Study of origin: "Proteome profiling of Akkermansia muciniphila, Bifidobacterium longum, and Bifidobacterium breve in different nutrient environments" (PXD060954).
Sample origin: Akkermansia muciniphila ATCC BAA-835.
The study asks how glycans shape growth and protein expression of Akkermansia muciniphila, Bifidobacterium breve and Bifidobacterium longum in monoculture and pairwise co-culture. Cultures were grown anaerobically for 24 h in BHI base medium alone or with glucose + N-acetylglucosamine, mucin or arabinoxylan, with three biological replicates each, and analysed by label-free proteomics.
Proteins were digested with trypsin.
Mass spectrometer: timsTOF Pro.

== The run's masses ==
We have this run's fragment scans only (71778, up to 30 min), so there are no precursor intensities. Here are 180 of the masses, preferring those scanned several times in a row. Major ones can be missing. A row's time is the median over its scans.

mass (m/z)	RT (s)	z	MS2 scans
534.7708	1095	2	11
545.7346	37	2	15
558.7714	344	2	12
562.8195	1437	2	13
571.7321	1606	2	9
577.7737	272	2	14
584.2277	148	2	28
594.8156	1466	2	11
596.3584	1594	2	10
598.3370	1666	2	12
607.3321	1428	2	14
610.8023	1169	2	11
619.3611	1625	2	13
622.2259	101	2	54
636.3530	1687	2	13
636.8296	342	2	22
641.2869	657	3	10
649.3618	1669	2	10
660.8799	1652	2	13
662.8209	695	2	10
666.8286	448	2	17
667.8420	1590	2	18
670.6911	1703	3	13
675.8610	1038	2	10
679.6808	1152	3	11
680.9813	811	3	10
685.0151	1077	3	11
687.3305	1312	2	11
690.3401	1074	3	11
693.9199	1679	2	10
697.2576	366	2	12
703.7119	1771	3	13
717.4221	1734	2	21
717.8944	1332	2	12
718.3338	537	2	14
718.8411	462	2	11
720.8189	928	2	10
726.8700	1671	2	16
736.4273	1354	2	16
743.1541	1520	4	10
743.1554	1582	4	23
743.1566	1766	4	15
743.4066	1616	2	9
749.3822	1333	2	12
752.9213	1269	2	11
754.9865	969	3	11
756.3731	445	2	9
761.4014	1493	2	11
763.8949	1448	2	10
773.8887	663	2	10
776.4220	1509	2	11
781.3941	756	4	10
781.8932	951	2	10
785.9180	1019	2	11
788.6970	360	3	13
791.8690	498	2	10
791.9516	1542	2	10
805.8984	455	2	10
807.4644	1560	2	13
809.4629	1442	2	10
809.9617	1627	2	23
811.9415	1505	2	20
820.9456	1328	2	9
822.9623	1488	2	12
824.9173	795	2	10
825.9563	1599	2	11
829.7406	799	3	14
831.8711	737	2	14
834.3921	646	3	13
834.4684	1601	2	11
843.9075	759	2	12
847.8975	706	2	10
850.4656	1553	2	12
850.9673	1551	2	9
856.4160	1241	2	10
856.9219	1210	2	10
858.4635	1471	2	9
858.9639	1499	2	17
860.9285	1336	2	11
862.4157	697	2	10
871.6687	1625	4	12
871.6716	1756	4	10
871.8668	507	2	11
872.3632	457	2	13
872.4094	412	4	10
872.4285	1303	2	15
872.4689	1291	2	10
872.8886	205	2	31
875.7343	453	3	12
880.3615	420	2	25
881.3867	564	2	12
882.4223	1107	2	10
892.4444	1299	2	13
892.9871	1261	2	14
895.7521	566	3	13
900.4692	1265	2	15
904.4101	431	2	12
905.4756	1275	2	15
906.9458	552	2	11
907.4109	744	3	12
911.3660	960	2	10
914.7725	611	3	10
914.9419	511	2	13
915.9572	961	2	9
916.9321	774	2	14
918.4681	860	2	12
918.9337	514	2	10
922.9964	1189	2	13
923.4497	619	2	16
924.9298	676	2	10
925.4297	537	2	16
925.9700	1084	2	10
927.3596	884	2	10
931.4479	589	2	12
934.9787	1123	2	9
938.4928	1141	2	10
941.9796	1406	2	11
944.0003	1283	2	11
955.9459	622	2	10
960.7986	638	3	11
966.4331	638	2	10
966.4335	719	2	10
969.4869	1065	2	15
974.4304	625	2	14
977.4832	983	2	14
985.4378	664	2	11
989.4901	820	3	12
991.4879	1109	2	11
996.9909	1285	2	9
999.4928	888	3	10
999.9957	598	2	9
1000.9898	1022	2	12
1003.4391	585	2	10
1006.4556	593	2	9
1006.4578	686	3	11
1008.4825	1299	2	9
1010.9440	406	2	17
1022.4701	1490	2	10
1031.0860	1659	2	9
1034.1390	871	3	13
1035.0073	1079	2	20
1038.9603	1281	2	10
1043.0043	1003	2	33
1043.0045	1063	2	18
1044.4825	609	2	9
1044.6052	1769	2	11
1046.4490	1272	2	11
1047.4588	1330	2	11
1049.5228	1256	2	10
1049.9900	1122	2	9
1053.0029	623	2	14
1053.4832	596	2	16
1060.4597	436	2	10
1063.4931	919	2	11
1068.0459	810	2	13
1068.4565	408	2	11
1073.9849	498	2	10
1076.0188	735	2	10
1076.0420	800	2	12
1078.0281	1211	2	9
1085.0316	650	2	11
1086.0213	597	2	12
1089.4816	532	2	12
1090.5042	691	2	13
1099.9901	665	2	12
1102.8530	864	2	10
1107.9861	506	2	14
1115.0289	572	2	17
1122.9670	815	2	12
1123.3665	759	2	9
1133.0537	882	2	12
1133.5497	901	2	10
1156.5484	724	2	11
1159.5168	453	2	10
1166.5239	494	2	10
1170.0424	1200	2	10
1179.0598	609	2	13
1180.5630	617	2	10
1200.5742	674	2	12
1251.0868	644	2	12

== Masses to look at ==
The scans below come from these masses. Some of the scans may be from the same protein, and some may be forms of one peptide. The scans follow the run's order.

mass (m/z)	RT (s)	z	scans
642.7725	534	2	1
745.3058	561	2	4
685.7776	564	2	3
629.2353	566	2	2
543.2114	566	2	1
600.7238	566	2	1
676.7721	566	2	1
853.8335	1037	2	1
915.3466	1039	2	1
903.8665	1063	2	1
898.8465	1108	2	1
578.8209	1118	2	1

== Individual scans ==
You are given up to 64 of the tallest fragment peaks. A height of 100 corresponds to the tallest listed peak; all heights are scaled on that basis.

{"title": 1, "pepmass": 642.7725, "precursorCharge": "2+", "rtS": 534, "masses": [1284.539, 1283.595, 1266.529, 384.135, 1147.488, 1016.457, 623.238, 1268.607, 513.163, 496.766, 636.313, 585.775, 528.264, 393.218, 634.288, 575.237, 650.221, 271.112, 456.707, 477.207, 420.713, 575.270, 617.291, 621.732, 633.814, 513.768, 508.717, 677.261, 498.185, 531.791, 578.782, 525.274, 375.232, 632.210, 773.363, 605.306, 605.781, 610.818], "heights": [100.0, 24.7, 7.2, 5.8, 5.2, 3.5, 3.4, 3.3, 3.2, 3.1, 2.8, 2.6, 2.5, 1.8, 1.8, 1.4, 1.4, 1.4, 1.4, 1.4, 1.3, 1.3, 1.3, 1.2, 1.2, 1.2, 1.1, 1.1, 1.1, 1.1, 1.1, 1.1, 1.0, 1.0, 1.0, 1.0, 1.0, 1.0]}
Peak assignments:
| m/z | ion |
|---|---|
| 375.23 | y3 |
| 1016.46 | y8 |
| 508.72 | y8++ |
| 1147.49 | y9 |
| 384.14 | b3 |
| 1284.54 | p |
Best match: HMDEHMELSR
Match confidence: high
From: Glycosyl transferase family 2 (Amuc_2093, B2UPM4)

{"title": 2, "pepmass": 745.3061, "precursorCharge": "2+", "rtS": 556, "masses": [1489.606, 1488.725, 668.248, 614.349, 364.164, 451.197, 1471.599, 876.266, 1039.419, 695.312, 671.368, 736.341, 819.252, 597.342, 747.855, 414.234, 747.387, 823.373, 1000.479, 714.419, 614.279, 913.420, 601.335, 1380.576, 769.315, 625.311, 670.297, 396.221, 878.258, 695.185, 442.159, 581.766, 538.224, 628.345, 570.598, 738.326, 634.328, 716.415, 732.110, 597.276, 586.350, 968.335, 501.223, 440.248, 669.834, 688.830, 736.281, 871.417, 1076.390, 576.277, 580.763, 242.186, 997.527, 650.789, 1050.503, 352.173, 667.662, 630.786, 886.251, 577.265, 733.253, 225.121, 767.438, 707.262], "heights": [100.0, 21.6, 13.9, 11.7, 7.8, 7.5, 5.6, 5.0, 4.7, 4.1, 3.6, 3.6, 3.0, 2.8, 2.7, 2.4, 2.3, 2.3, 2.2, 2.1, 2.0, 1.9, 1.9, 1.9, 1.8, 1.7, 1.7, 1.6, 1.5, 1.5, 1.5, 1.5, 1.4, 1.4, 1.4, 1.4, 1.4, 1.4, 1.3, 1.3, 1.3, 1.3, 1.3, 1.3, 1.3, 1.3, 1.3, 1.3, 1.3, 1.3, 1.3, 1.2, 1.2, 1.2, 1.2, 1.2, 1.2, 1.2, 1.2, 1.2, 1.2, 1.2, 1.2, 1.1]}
Peak assignments:
| m/z | ion |
|---|---|
| 364.16 | y3 |
| 451.20 | y4 |
| 668.25 | y6 |
| 876.27 | y8 |
| 242.19 | b2 |
| 414.23 | b4 |
| 614.35 | b6 |
| 671.37 | b7 |
| 1039.42 | b10 |
| 396.22 | b4-H2O |
| 1489.61 | p |
Best match: KLGDSLGC[Trioxidation]GC[Carbamidomethyl]SC[Carbamidomethyl]GK
Match confidence: high
From: Glyceraldehyde-3-phosphate dehydrogenase (Amuc_1417, B2UKW7)

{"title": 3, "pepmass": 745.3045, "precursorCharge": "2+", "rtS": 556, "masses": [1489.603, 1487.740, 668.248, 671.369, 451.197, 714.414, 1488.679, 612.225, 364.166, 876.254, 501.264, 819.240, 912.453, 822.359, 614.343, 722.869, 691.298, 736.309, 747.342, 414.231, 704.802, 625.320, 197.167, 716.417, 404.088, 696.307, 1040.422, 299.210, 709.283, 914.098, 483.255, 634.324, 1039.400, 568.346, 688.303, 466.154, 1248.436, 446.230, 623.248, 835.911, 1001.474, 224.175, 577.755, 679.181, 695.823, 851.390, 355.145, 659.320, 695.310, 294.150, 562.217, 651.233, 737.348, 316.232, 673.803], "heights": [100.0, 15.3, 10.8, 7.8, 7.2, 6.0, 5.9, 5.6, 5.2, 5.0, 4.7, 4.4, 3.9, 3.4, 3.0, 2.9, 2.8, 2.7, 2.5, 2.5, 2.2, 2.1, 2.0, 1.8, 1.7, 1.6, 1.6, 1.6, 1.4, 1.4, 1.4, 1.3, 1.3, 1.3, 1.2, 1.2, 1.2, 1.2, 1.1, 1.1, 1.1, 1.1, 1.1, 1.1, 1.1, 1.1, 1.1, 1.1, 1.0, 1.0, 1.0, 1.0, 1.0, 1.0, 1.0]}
Same precursor as scan 2 and at about the same time. The peaks in common include scan 2's b4, b6, b7, b10, y3, y4, y6 and y8.
Peak assignments:
| m/z | ion |
|---|---|
| 364.17 | y3 |
| 451.20 | y4 |
| 668.25 | y6 |
| 819.24 | y7 |
| 876.25 | y8 |
| 1248.44 | y12 |
| 299.21 | b3 |
| 414.23 | b4 |
| 501.26 | b5 |
| 614.34 | b6 |
| 671.37 | b7 |
| 822.36 | b8 |
| 1039.40 | b10 |
| 651.23 | y6-NH3 |
| 224.18 | b2-H2O |
| 483.26 | b5-H2O |
| 736.31 | p-H2O++ |
| 1489.60 | p |
Best match: KLGDSLGC[Trioxidation]GC[Carbamidomethyl]SC[Carbamidomethyl]GK
Match confidence: high
From: Glyceraldehyde-3-phosphate dehydrogenase (Amuc_1417, B2UKW7)

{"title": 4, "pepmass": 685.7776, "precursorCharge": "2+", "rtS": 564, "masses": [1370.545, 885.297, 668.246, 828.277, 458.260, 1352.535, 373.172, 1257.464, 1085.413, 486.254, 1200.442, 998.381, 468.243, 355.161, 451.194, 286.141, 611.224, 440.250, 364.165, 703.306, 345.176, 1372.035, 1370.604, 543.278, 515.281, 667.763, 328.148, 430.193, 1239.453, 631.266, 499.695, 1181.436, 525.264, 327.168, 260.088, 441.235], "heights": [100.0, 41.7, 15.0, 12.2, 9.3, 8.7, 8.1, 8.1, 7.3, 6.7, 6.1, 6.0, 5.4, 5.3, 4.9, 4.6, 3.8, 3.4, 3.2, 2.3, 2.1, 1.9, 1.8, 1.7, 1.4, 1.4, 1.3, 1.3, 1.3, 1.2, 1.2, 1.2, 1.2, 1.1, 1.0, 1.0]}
Relative to scan 3, this peptide measures about 119.05 Da lighter. The peaks in common include that scan's y3, y4 and y6. Shifted by that mass: that scan's b8 to 703.31 (b7 here).
Peak assignments:
| m/z | ion |
|---|---|
| 364.17 | y3 |
| 451.19 | y4 |
| 611.22 | y5 |
| 668.25 | y6 |
| 828.28 | y7 |
| 885.30 | y8 |
| 998.38 | y9 |
| 499.70 | y9++ |
| 1085.41 | y10 |
| 1200.44 | y11 |
| 1257.46 | y12 |
| 286.14 | b3 |
| 373.17 | b4 |
| 486.25 | b5 |
| 543.28 | b6 |
| 703.31 | b7 |
| 1239.45 | y12-H2O |
| 355.16 | b4-H2O |
| 468.24 | b5-H2O |
| 525.26 | b6-H2O |
| 345.18 | a4 |
| 458.26 | a5 |
| 515.28 | a6 |
| 1370.55 | p |
| 260.09 | internal-GDS |
Best match: LGDSLGC[Carbamidomethyl]GC[Carbamidomethyl]SC[Carbamidomethyl]GK
Match confidence: very high
From: Glyceraldehyde-3-phosphate dehydrogenase (Amuc_1417, B2UKW7)

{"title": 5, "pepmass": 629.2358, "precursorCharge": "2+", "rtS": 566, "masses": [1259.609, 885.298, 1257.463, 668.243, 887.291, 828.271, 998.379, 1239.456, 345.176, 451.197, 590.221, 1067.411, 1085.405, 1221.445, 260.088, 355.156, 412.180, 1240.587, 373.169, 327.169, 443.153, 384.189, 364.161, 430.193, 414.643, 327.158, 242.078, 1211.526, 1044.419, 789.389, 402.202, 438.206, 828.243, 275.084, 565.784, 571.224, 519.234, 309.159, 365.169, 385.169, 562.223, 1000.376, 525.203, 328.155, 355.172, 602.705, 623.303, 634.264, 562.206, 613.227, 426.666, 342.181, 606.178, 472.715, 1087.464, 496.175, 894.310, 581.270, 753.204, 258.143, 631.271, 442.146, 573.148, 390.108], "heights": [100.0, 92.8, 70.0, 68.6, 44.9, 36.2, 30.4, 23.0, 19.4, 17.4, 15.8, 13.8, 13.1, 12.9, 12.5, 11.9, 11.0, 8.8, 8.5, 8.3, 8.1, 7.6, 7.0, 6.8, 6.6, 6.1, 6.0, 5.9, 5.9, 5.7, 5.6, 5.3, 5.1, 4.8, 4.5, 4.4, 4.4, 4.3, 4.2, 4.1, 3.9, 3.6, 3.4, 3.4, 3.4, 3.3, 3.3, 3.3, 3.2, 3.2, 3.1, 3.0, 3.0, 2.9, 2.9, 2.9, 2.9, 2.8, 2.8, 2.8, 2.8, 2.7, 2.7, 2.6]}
Relative to scan 4, this peptide measures about 113.08 Da lighter. Shared peaks include that scan's y3, y4, y6, y7, y8, y9 and y10. Shifted by that mass, divided by the ion's charge: scan 4's b4 to 260.09 (b3 here), b5 to 373.17 (b4 here), b6 to 430.19 (b5 here), b7 to 590.22 (b6 here), y9++ to 443.15 (y8++ here).
Peak assignments:
| m/z | ion |
|---|---|
| 364.16 | y3 |
| 451.20 | y4 |
| 668.24 | y6 |
| 828.27 | y7 |
| 414.64 | y7++ |
| 885.30 | y8 |
| 443.15 | y8++ |
| 998.38 | y9 |
| 1085.41 | y10 |
| 260.09 | b3 |
| 373.17 | b4 |
| 430.19 | b5 |
| 590.22 | b6 |
| 894.31 | b9 |
| 1067.41 | y10-H2O |
| 242.08 | b3-H2O |
| 355.16 | b4-H2O |
| 412.18 | b5-H2O |
| 345.18 | a4 |
| 562.22 | a6 |
| 1257.46 | p |
| 258.14 | internal-SLG |
Best match: GDSLGC[Carbamidomethyl]GC[Carbamidomethyl]SC[Carbamidomethyl]GK
Match confidence: very high
From: Glyceraldehyde-3-phosphate dehydrogenase (Amuc_1417, B2UKW7)

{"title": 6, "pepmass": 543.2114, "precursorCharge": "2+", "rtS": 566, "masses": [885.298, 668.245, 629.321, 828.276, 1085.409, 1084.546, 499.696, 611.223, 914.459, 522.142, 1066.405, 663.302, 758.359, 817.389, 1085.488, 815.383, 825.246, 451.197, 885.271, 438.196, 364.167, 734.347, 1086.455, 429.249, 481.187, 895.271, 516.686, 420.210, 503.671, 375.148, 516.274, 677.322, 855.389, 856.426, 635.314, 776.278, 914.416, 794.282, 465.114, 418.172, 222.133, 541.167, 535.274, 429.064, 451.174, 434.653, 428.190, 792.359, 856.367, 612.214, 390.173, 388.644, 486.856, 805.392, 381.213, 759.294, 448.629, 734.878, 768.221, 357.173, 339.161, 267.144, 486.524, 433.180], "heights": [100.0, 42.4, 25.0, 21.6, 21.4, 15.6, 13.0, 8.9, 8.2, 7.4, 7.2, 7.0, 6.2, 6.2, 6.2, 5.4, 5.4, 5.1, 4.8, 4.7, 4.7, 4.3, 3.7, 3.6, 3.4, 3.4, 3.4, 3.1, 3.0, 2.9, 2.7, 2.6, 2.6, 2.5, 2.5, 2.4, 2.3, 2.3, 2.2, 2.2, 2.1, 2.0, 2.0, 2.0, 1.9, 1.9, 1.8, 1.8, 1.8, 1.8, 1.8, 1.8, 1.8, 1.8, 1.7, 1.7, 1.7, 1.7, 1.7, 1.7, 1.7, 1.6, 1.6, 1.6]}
Relative to scan 5, this peptide measures about 172.05 Da lighter. Shared peaks include that scan's y3, y4, y6, y7 and y8. Shifted by that mass: that scan's b6 to 418.17 (b4 here).
Peak assignments:
| m/z | ion |
|---|---|
| 364.17 | y3 |
| 451.20 | y4 |
| 611.22 | y5 |
| 668.25 | y6 |
| 828.28 | y7 |
| 885.30 | y8 |
| 499.70 | y9++ |
| 418.17 | b4 |
| 433.18 | y4-H2O |
| 1085.41 | p |
Best match: SLGC[Carbamidomethyl]GC[Carbamidomethyl]SC[Carbamidomethyl]GK
Match confidence: very high
From: Glyceraldehyde-3-phosphate dehydrogenase (Amuc_1417, B2UKW7)

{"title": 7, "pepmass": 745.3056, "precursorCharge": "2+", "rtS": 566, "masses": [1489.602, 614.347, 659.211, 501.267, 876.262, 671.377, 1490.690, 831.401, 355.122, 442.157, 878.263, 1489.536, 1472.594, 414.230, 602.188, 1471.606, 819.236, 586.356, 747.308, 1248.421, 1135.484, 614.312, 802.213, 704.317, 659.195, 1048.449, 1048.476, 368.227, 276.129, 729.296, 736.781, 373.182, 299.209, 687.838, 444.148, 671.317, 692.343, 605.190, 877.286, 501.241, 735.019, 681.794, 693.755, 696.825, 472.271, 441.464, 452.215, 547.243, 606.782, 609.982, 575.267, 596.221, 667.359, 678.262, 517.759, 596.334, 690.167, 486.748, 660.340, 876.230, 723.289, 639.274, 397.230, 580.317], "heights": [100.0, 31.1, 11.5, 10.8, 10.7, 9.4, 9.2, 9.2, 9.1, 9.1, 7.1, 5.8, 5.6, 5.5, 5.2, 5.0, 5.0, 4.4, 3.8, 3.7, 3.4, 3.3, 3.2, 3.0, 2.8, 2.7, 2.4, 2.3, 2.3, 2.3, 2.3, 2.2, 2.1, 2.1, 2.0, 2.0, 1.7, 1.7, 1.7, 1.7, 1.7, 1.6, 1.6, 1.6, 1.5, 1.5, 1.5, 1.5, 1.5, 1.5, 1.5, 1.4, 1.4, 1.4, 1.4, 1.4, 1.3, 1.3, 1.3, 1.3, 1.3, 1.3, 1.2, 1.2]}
The same precursor as scan 2 and at about the same time. A modification may sit on another residue here, which would move the fragments between the two sites. The peaks in common include that scan's b4, b6, b7 and y8.
Peak assignments:
| m/z | ion |
|---|---|
| 355.12 | y3 |
| 442.16 | y4 |
| 602.19 | y5 |
| 659.21 | y6 |
| 819.24 | y7 |
| 876.26 | y8 |
| 1248.42 | y12 |
| 299.21 | b3 |
| 414.23 | b4 |
| 501.27 | b5 |
| 614.35 | b6 |
| 671.38 | b7 |
| 831.40 | b8 |
| 1048.45 | b10 |
| 1135.48 | b11 |
| 802.21 | y7-NH3 |
| 596.33 | b6-H2O |
| 586.36 | a6 |
| 1489.60 | p |
Best match: KLGDSLGC[Carbamidomethyl]GC[Carbamidomethyl]SC[Trioxidation]GK
Match confidence: high
From: Glyceraldehyde-3-phosphate dehydrogenase (Amuc_1417, B2UKW7)

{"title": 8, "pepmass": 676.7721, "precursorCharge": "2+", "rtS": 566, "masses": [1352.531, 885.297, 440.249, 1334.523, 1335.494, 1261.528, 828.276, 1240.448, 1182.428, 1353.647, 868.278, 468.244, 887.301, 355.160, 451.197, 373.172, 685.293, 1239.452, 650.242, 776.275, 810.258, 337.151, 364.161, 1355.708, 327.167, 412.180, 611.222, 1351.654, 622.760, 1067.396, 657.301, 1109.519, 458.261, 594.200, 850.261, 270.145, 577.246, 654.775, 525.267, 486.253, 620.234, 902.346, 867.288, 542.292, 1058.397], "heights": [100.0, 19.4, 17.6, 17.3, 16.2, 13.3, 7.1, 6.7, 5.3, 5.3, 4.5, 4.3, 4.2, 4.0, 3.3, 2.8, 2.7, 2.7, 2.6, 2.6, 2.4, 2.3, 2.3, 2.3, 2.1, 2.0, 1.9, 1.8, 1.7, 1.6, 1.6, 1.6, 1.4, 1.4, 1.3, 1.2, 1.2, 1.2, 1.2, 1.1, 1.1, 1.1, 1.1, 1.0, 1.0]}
Relative to scan 4, this peptide measures about 18.01 Da lighter. Shared peaks include scan 4's y3, y4, y5, y7 and y8. Moved by the same mass: scan 4's b4 to 355.16, b5 to 468.24, b6 to 525.27, b7 to 685.29, y10 to 1067.40.
Peak assignments:
| m/z | ion |
|---|---|
| 364.16 | y3 |
| 451.20 | y4 |
| 611.22 | y5 |
| 828.28 | y7 |
| 885.30 | y8 |
| 1067.40 | y10 |
| 1182.43 | y11 |
| 1239.45 | y12 |
| 620.23 | y12++ |
| 355.16 | b4 |
| 468.24 | b5 |
| 525.27 | b6 |
| 685.29 | b7 |
| 902.35 | b9 |
| 594.20 | y5-NH3 |
| 650.24 | y6-H2O |
| 810.26 | y7-H2O |
| 867.29 | y8-H2O |
| 868.28 | y8-NH3 |
| 337.15 | b4-H2O |
| 327.17 | a4 |
| 440.25 | a5 |
| 657.30 | a7 |
| 1352.53 | p |
Best match: LGDS[Dehydrated]LGC[Carbamidomethyl]GC[Carbamidomethyl]SC[Carbamidomethyl]GK
Match confidence: moderate
Competing matches: LGD[Dehydrated]SLGC[Carbamidomethyl]GC[Carbamidomethyl]SC[Carbamidomethyl]GK, very low
Localization is not certain.
From: Glyceraldehyde-3-phosphate dehydrogenase (Amuc_1417, B2UKW7)

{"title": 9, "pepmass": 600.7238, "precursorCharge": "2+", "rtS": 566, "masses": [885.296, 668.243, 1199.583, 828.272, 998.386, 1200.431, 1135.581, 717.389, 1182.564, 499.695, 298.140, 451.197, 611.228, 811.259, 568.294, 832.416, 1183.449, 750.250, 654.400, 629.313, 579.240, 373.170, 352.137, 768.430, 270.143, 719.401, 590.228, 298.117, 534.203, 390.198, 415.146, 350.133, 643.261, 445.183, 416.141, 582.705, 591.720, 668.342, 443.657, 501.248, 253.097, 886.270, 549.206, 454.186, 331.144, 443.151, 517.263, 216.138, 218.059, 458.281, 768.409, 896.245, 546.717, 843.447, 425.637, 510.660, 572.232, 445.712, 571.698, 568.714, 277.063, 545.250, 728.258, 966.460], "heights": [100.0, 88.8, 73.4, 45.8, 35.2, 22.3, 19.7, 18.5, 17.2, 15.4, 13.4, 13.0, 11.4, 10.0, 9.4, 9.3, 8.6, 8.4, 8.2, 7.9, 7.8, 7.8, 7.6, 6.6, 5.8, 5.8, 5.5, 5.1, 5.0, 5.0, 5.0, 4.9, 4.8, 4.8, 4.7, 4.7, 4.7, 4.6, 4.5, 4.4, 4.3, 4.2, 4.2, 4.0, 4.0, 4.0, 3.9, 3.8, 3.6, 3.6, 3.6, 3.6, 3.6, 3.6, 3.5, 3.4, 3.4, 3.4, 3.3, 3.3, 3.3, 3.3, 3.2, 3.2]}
Against scan 5, this peptide measures about 57.02 Da lighter. Recurring here: that scan's y4, y6, y7, y8, y8++ and y9. Shifted by that mass: that scan's b5 to 373.17 (b4 here).
Peak assignments:
| m/z | ion |
|---|---|
| 451.20 | y4 |
| 611.23 | y5 |
| 668.24 | y6 |
| 828.27 | y7 |
| 885.30 | y8 |
| 443.15 | y8++ |
| 998.39 | y9 |
| 499.70 | y9++ |
| 373.17 | b4 |
| 590.23 | b6 |
| 750.25 | b7 |
| 811.26 | y7-NH3 |
| 534.20 | y10-H2O++ |
| 298.14 | b3-H2O |
| 591.72 | p-H2O++ |
| 1200.43 | p |
| 218.06 | internal-GC[Carbamidomethyl] |
| 331.14 | internal-LGC[Carbamidomethyl] |
Best match: DSLGC[Carbamidomethyl]GC[Carbamidomethyl]SC[Carbamidomethyl]GK
Match confidence: very high
From: Glyceraldehyde-3-phosphate dehydrogenase (Amuc_1417, B2UKW7)

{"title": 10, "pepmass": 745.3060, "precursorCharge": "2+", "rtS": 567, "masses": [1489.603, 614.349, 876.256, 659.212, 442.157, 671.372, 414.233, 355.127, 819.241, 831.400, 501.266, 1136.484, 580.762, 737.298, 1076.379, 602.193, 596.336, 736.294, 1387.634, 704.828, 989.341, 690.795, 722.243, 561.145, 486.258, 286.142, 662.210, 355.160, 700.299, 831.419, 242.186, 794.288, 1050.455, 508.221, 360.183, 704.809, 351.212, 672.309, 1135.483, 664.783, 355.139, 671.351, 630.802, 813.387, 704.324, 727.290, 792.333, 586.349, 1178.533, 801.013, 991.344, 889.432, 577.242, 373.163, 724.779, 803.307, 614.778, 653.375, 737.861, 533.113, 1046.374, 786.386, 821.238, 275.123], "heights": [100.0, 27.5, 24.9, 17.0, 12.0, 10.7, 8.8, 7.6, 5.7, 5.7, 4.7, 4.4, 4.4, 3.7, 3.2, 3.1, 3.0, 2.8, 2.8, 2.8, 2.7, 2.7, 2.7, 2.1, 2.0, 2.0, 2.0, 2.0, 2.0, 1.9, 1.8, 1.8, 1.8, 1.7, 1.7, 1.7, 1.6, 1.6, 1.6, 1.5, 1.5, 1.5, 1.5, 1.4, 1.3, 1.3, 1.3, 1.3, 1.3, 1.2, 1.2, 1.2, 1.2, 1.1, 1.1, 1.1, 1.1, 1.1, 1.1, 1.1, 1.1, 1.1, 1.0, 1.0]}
The same precursor as scan 2 and at about the same time. A modification may sit on another residue here, which would move the fragments between the two sites. Shared peaks include that scan's b2, b4, b6, b7 and y8.
Peak assignments:
| m/z | ion |
|---|---|
| 355.13 | y3 |
| 442.16 | y4 |
| 602.19 | y5 |
| 659.21 | y6 |
| 819.24 | y7 |
| 876.26 | y8 |
| 989.34 | y9 |
| 1076.38 | y10 |
| 242.19 | b2 |
| 414.23 | b4 |
| 501.27 | b5 |
| 614.35 | b6 |
| 671.37 | b7 |
| 831.40 | b8 |
| 1135.48 | b11 |
| 596.34 | b6-H2O |
| 813.39 | b8-H2O |
| 736.29 | p-H2O++ |
| 1489.60 | p |
Best match: KLGDSLGC[Carbamidomethyl]GC[Carbamidomethyl]SC[Trioxidation]GK
Match confidence: high
From: Glyceraldehyde-3-phosphate dehydrogenase (Amuc_1417, B2UKW7)

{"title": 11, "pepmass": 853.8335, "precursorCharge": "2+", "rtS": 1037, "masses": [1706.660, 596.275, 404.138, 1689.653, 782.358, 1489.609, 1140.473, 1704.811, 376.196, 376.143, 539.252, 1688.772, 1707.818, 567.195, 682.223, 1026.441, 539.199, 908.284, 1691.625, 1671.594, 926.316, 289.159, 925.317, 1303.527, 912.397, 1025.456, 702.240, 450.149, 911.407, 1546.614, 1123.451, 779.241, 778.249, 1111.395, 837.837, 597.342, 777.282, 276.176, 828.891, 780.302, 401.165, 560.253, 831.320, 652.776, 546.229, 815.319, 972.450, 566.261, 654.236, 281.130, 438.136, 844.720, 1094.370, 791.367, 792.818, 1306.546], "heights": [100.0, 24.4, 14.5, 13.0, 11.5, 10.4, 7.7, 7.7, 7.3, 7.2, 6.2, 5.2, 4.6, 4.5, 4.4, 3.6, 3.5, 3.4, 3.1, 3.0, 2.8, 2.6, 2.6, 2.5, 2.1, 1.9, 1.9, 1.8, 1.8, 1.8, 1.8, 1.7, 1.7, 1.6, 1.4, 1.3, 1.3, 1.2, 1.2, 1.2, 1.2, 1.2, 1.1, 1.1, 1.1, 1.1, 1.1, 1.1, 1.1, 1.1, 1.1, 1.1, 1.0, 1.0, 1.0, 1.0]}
Peak assignments:
| m/z | ion |
|---|---|
| 289.16 | y2 |
| 376.20 | y3 |
| 539.25 | y4 |
| 596.28 | y5 |
| 782.36 | y6 |
| 911.41 | y7 |
| 1025.46 | y8 |
| 1140.47 | y9 |
| 1303.53 | y10 |
| 1489.61 | y11 |
| 1546.61 | y12 |
| 404.14 | b3 |
| 567.20 | b4 |
| 682.22 | b5 |
| 925.32 | b7 |
| 1111.40 | b8 |
| 1123.45 | y9-NH3 |
| 778.25 | b6-H2O |
| 779.24 | b6-NH3 |
| 908.28 | b7-NH3 |
| 1094.37 | b8-NH3 |
| 376.14 | a3 |
| 654.24 | a5 |
| 1706.66 | p |
| 926.32 | b7 13C |
Best match: C[Carbamidomethyl]GWYDNEWGYSNR
Match confidence: very high
From: Glyceraldehyde-3-phosphate dehydrogenase (Amuc_1417, B2UKW7)

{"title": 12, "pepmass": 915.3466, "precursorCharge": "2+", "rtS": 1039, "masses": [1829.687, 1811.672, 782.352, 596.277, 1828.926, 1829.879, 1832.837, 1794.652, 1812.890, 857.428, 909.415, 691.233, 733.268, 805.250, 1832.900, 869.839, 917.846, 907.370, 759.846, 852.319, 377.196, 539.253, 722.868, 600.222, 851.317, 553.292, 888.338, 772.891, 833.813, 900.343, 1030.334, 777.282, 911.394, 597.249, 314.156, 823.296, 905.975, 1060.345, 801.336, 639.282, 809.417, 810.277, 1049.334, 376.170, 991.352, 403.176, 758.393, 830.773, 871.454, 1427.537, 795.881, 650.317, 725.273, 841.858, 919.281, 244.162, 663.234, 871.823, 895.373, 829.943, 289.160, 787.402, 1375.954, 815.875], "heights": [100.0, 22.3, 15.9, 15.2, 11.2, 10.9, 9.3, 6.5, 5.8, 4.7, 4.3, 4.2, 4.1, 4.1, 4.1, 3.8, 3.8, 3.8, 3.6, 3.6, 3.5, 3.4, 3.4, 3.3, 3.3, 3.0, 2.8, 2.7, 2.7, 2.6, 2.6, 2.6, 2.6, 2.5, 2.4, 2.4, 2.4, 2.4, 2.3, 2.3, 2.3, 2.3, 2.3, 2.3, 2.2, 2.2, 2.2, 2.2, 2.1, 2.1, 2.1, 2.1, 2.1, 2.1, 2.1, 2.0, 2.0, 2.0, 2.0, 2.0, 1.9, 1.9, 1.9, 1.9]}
Peak assignments:
| m/z | ion |
|---|---|
| 289.16 | y2 |
| 539.25 | y4 |
| 596.28 | y5 |
| 782.35 | y6 |
| 911.39 | y7 |
| 805.25 | b6 |
| 777.28 | y12-NH3++ |
| 1829.69 | p |
Best match: VC[Carbamidomethyl]GWYDNEWGYSNR with an aluminium ion in place of three protons (+23.958 Da) (unlocalised)
Match confidence: low
From: Glyceraldehyde-3-phosphate dehydrogenase (Amuc_1417, B2UKW7), if the peptide is right

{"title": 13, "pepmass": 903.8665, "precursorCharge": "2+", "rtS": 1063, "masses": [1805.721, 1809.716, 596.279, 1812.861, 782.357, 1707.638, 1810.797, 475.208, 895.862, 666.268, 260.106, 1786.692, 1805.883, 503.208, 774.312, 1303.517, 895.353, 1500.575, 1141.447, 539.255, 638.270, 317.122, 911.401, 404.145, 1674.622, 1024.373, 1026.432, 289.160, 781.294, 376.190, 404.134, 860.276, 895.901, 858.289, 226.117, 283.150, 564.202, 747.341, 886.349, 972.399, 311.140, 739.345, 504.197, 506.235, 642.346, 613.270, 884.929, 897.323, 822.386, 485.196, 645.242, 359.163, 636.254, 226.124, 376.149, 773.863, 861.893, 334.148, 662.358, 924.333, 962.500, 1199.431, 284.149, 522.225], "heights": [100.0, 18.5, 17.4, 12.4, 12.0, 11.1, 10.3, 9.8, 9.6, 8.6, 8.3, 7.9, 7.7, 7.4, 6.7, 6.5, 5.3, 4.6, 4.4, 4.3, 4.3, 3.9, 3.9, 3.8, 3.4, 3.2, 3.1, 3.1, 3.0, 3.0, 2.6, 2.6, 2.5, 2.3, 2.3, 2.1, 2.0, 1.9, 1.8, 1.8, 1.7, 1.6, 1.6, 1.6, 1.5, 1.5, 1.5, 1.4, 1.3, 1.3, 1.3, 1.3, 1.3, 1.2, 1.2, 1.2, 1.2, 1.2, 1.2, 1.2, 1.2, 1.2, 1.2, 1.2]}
Compared with scan 11, the neutral mass is about 100.07 Da heavier. The peaks in common include scan 11's y2, y3, y4, y5, y6 and y7.
Peak assignments:
| m/z | ion |
|---|---|
| 289.16 | y2 |
| 376.19 | y3 |
| 539.26 | y4 |
| 596.28 | y5 |
| 782.36 | y6 |
| 911.40 | y7 |
| 1026.43 | y8 |
| 1141.45 | y9 |
| 774.31 | y12++ |
| 1707.64 | y13 |
| 260.11 | b2 |
| 317.12 | b3 |
| 503.21 | b4 |
| 666.27 | b5 |
| 781.29 | b6 |
| 359.16 | y3-NH3 |
| 522.23 | y4-NH3 |
| 485.20 | b4-H2O |
| 475.21 | a4 |
| 638.27 | a5 |
| 895.35 | p-NH3++ |
| 404.13 | internal-C[Carbamidomethyl]GW |
| 895.86 | p-NH3++ 13C |
Best match: VC[Carbamidomethyl]GWYDN[Deamidated]EWGYSNR
Match confidence: high
Competing matches: VC[Carbamidomethyl]GWYDNEWGYSNR with an M+1 precursor, very low
Deamidation and a 13C precursor both add about 1 Da.
From: Glyceraldehyde-3-phosphate dehydrogenase (Amuc_1417, B2UKW7)

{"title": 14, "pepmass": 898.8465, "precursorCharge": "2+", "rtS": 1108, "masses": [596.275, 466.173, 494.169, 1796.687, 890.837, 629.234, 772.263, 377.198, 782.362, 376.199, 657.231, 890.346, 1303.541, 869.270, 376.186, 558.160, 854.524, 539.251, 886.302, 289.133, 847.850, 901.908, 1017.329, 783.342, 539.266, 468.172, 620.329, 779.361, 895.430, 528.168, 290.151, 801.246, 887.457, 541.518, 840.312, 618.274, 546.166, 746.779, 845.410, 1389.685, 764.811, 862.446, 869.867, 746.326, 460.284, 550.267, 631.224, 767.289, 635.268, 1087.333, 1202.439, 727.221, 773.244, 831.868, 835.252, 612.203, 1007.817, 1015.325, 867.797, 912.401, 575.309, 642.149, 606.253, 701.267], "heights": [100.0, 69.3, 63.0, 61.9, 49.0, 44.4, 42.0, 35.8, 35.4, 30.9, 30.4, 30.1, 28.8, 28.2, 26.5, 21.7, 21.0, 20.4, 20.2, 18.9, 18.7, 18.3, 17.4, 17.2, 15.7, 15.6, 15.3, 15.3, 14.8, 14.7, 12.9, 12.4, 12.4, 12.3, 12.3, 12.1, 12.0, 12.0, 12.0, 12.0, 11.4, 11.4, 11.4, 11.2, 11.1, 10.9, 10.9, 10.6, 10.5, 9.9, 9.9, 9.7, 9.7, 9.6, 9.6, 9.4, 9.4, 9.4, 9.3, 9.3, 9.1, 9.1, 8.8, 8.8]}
Compared with scan 13, the neutral mass is about 10.04 Da lighter. Shared peaks include that scan's y3, y4, y5 and y6.
Peak assignments:
| m/z | ion |
|---|---|
| 376.20 | y3 |
| 539.25 | y4 |
| 596.28 | y5 |
| 782.36 | y6 |
| 1303.54 | y10 |
| 494.17 | b4 |
| 657.23 | b5 |
| 772.26 | b6 |
| 886.30 | b7 |
| 764.81 | y12-H2O++ |
| 840.31 | y13-H2O++ |
| 869.27 | b7-NH3 |
| 466.17 | a4 |
| 629.23 | a5 |
| 890.35 | p-NH3++ |
| 1796.69 | p |
Best match: VC[Trioxidation]GWYDNEWGYSNR
Match confidence: high
From: Glyceraldehyde-3-phosphate dehydrogenase (Amuc_1417, B2UKW7)

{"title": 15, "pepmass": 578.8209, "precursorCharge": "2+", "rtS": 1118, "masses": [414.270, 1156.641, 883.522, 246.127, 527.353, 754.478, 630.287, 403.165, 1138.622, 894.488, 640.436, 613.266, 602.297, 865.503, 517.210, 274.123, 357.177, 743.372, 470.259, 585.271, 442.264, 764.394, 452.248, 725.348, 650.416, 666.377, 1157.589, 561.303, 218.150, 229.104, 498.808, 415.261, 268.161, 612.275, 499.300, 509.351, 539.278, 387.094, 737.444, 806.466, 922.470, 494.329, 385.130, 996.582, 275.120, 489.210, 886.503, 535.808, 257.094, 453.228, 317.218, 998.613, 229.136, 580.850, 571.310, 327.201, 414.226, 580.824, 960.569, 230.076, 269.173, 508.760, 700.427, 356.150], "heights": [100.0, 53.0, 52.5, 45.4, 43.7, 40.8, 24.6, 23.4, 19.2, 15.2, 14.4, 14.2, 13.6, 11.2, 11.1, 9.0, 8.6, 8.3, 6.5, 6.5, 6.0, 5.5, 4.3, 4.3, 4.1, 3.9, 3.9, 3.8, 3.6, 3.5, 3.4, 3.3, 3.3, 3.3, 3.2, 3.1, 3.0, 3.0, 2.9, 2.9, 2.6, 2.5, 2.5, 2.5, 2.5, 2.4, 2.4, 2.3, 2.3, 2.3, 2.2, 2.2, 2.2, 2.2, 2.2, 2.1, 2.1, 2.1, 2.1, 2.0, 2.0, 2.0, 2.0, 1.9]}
Peak assignments:
| m/z | ion |
|---|---|
| 218.15 | y2 |
| 317.22 | y3 |
| 414.27 | y4 |
| 527.35 | y5 |
| 640.44 | y6 |
| 754.48 | y7 |
| 883.52 | y8 |
| 442.26 | y8++ |
| 498.81 | y9++ |
| 274.12 | b2 |
| 403.17 | b3 |
| 517.21 | b4 |
| 630.29 | b5 |
| 743.37 | b6 |
| 737.44 | y7-NH3 |
| 865.50 | y8-H2O |
| 612.28 | b5-H2O |
| 613.27 | b5-NH3 |
| 922.47 | b8-NH3 |
| 246.13 | a2 |
| 489.21 | a4 |
| 602.30 | a5 |
| 1156.64 | p |
| 357.18 | internal-LEN |
| 470.26 | internal-LENI |
Best match: C[Carbamidomethyl]LENILPVAK
Match confidence: very high
From: Glycosyl transferase family 2 (Amuc_2093, B2UPM4)

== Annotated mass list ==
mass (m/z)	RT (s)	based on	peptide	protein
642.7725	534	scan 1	HMDEHMELSR	Glycosyl transferase family 2 (B2UPM4)
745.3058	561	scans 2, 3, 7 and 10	KLGDSLGC[Trioxidation]GC[Carbamidomethyl]SC[Carbamidomethyl]GK	Glyceraldehyde-3-phosphate dehydrogenase (B2UKW7)
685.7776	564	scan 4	LGDSLGC[Carbamidomethyl]GC[Carbamidomethyl]SC[Carbamidomethyl]GK	Glyceraldehyde-3-phosphate dehydrogenase (B2UKW7)
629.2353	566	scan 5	GDSLGC[Carbamidomethyl]GC[Carbamidomethyl]SC[Carbamidomethyl]GK	Glyceraldehyde-3-phosphate dehydrogenase (B2UKW7)
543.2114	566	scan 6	SLGC[Carbamidomethyl]GC[Carbamidomethyl]SC[Carbamidomethyl]GK	Glyceraldehyde-3-phosphate dehydrogenase (B2UKW7)
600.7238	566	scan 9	DSLGC[Carbamidomethyl]GC[Carbamidomethyl]SC[Carbamidomethyl]GK	Glyceraldehyde-3-phosphate dehydrogenase (B2UKW7)
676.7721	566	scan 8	LGDS[Dehydrated]LGC[Carbamidomethyl]GC[Carbamidomethyl]SC[Carbamidomethyl]GK (site uncertain)	Glyceraldehyde-3-phosphate dehydrogenase (B2UKW7)
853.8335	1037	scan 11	C[Carbamidomethyl]GWYDNEWGYSNR	Glyceraldehyde-3-phosphate dehydrogenase (B2UKW7)
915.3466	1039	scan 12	VC[Carbamidomethyl]GWYDNEWGYSNR + an aluminium ion in place of three protons (+23.958 Da) (site open) (only a guess)	Glyceraldehyde-3-phosphate dehydrogenase (B2UKW7), if the peptide is right
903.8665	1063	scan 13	VC[Carbamidomethyl]GWYDN[Deamidated]EWGYSNR	Glyceraldehyde-3-phosphate dehydrogenase (B2UKW7)
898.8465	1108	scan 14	VC[Trioxidation]GWYDNEWGYSNR	Glyceraldehyde-3-phosphate dehydrogenase (B2UKW7)
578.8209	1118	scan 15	C[Carbamidomethyl]LENILPVAK	Glycosyl transferase family 2 (B2UPM4)

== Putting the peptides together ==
- Scans 1 and 15: 2 peptides of Glycosyl transferase family 2 (Amuc_2093, B2UPM4). These scans cover residues 20-29 and 149-158 of its 282 residues.
- Scans 2, 3, 4, 5, 6, 7, 8, 9, 10, 11, 13 and 14: 7 peptides of Glyceraldehyde-3-phosphate dehydrogenase (Amuc_1417, B2UKW7). These scans cover residues 308-321 and 328-341 of its 341 residues. Scan 12 may belong here too.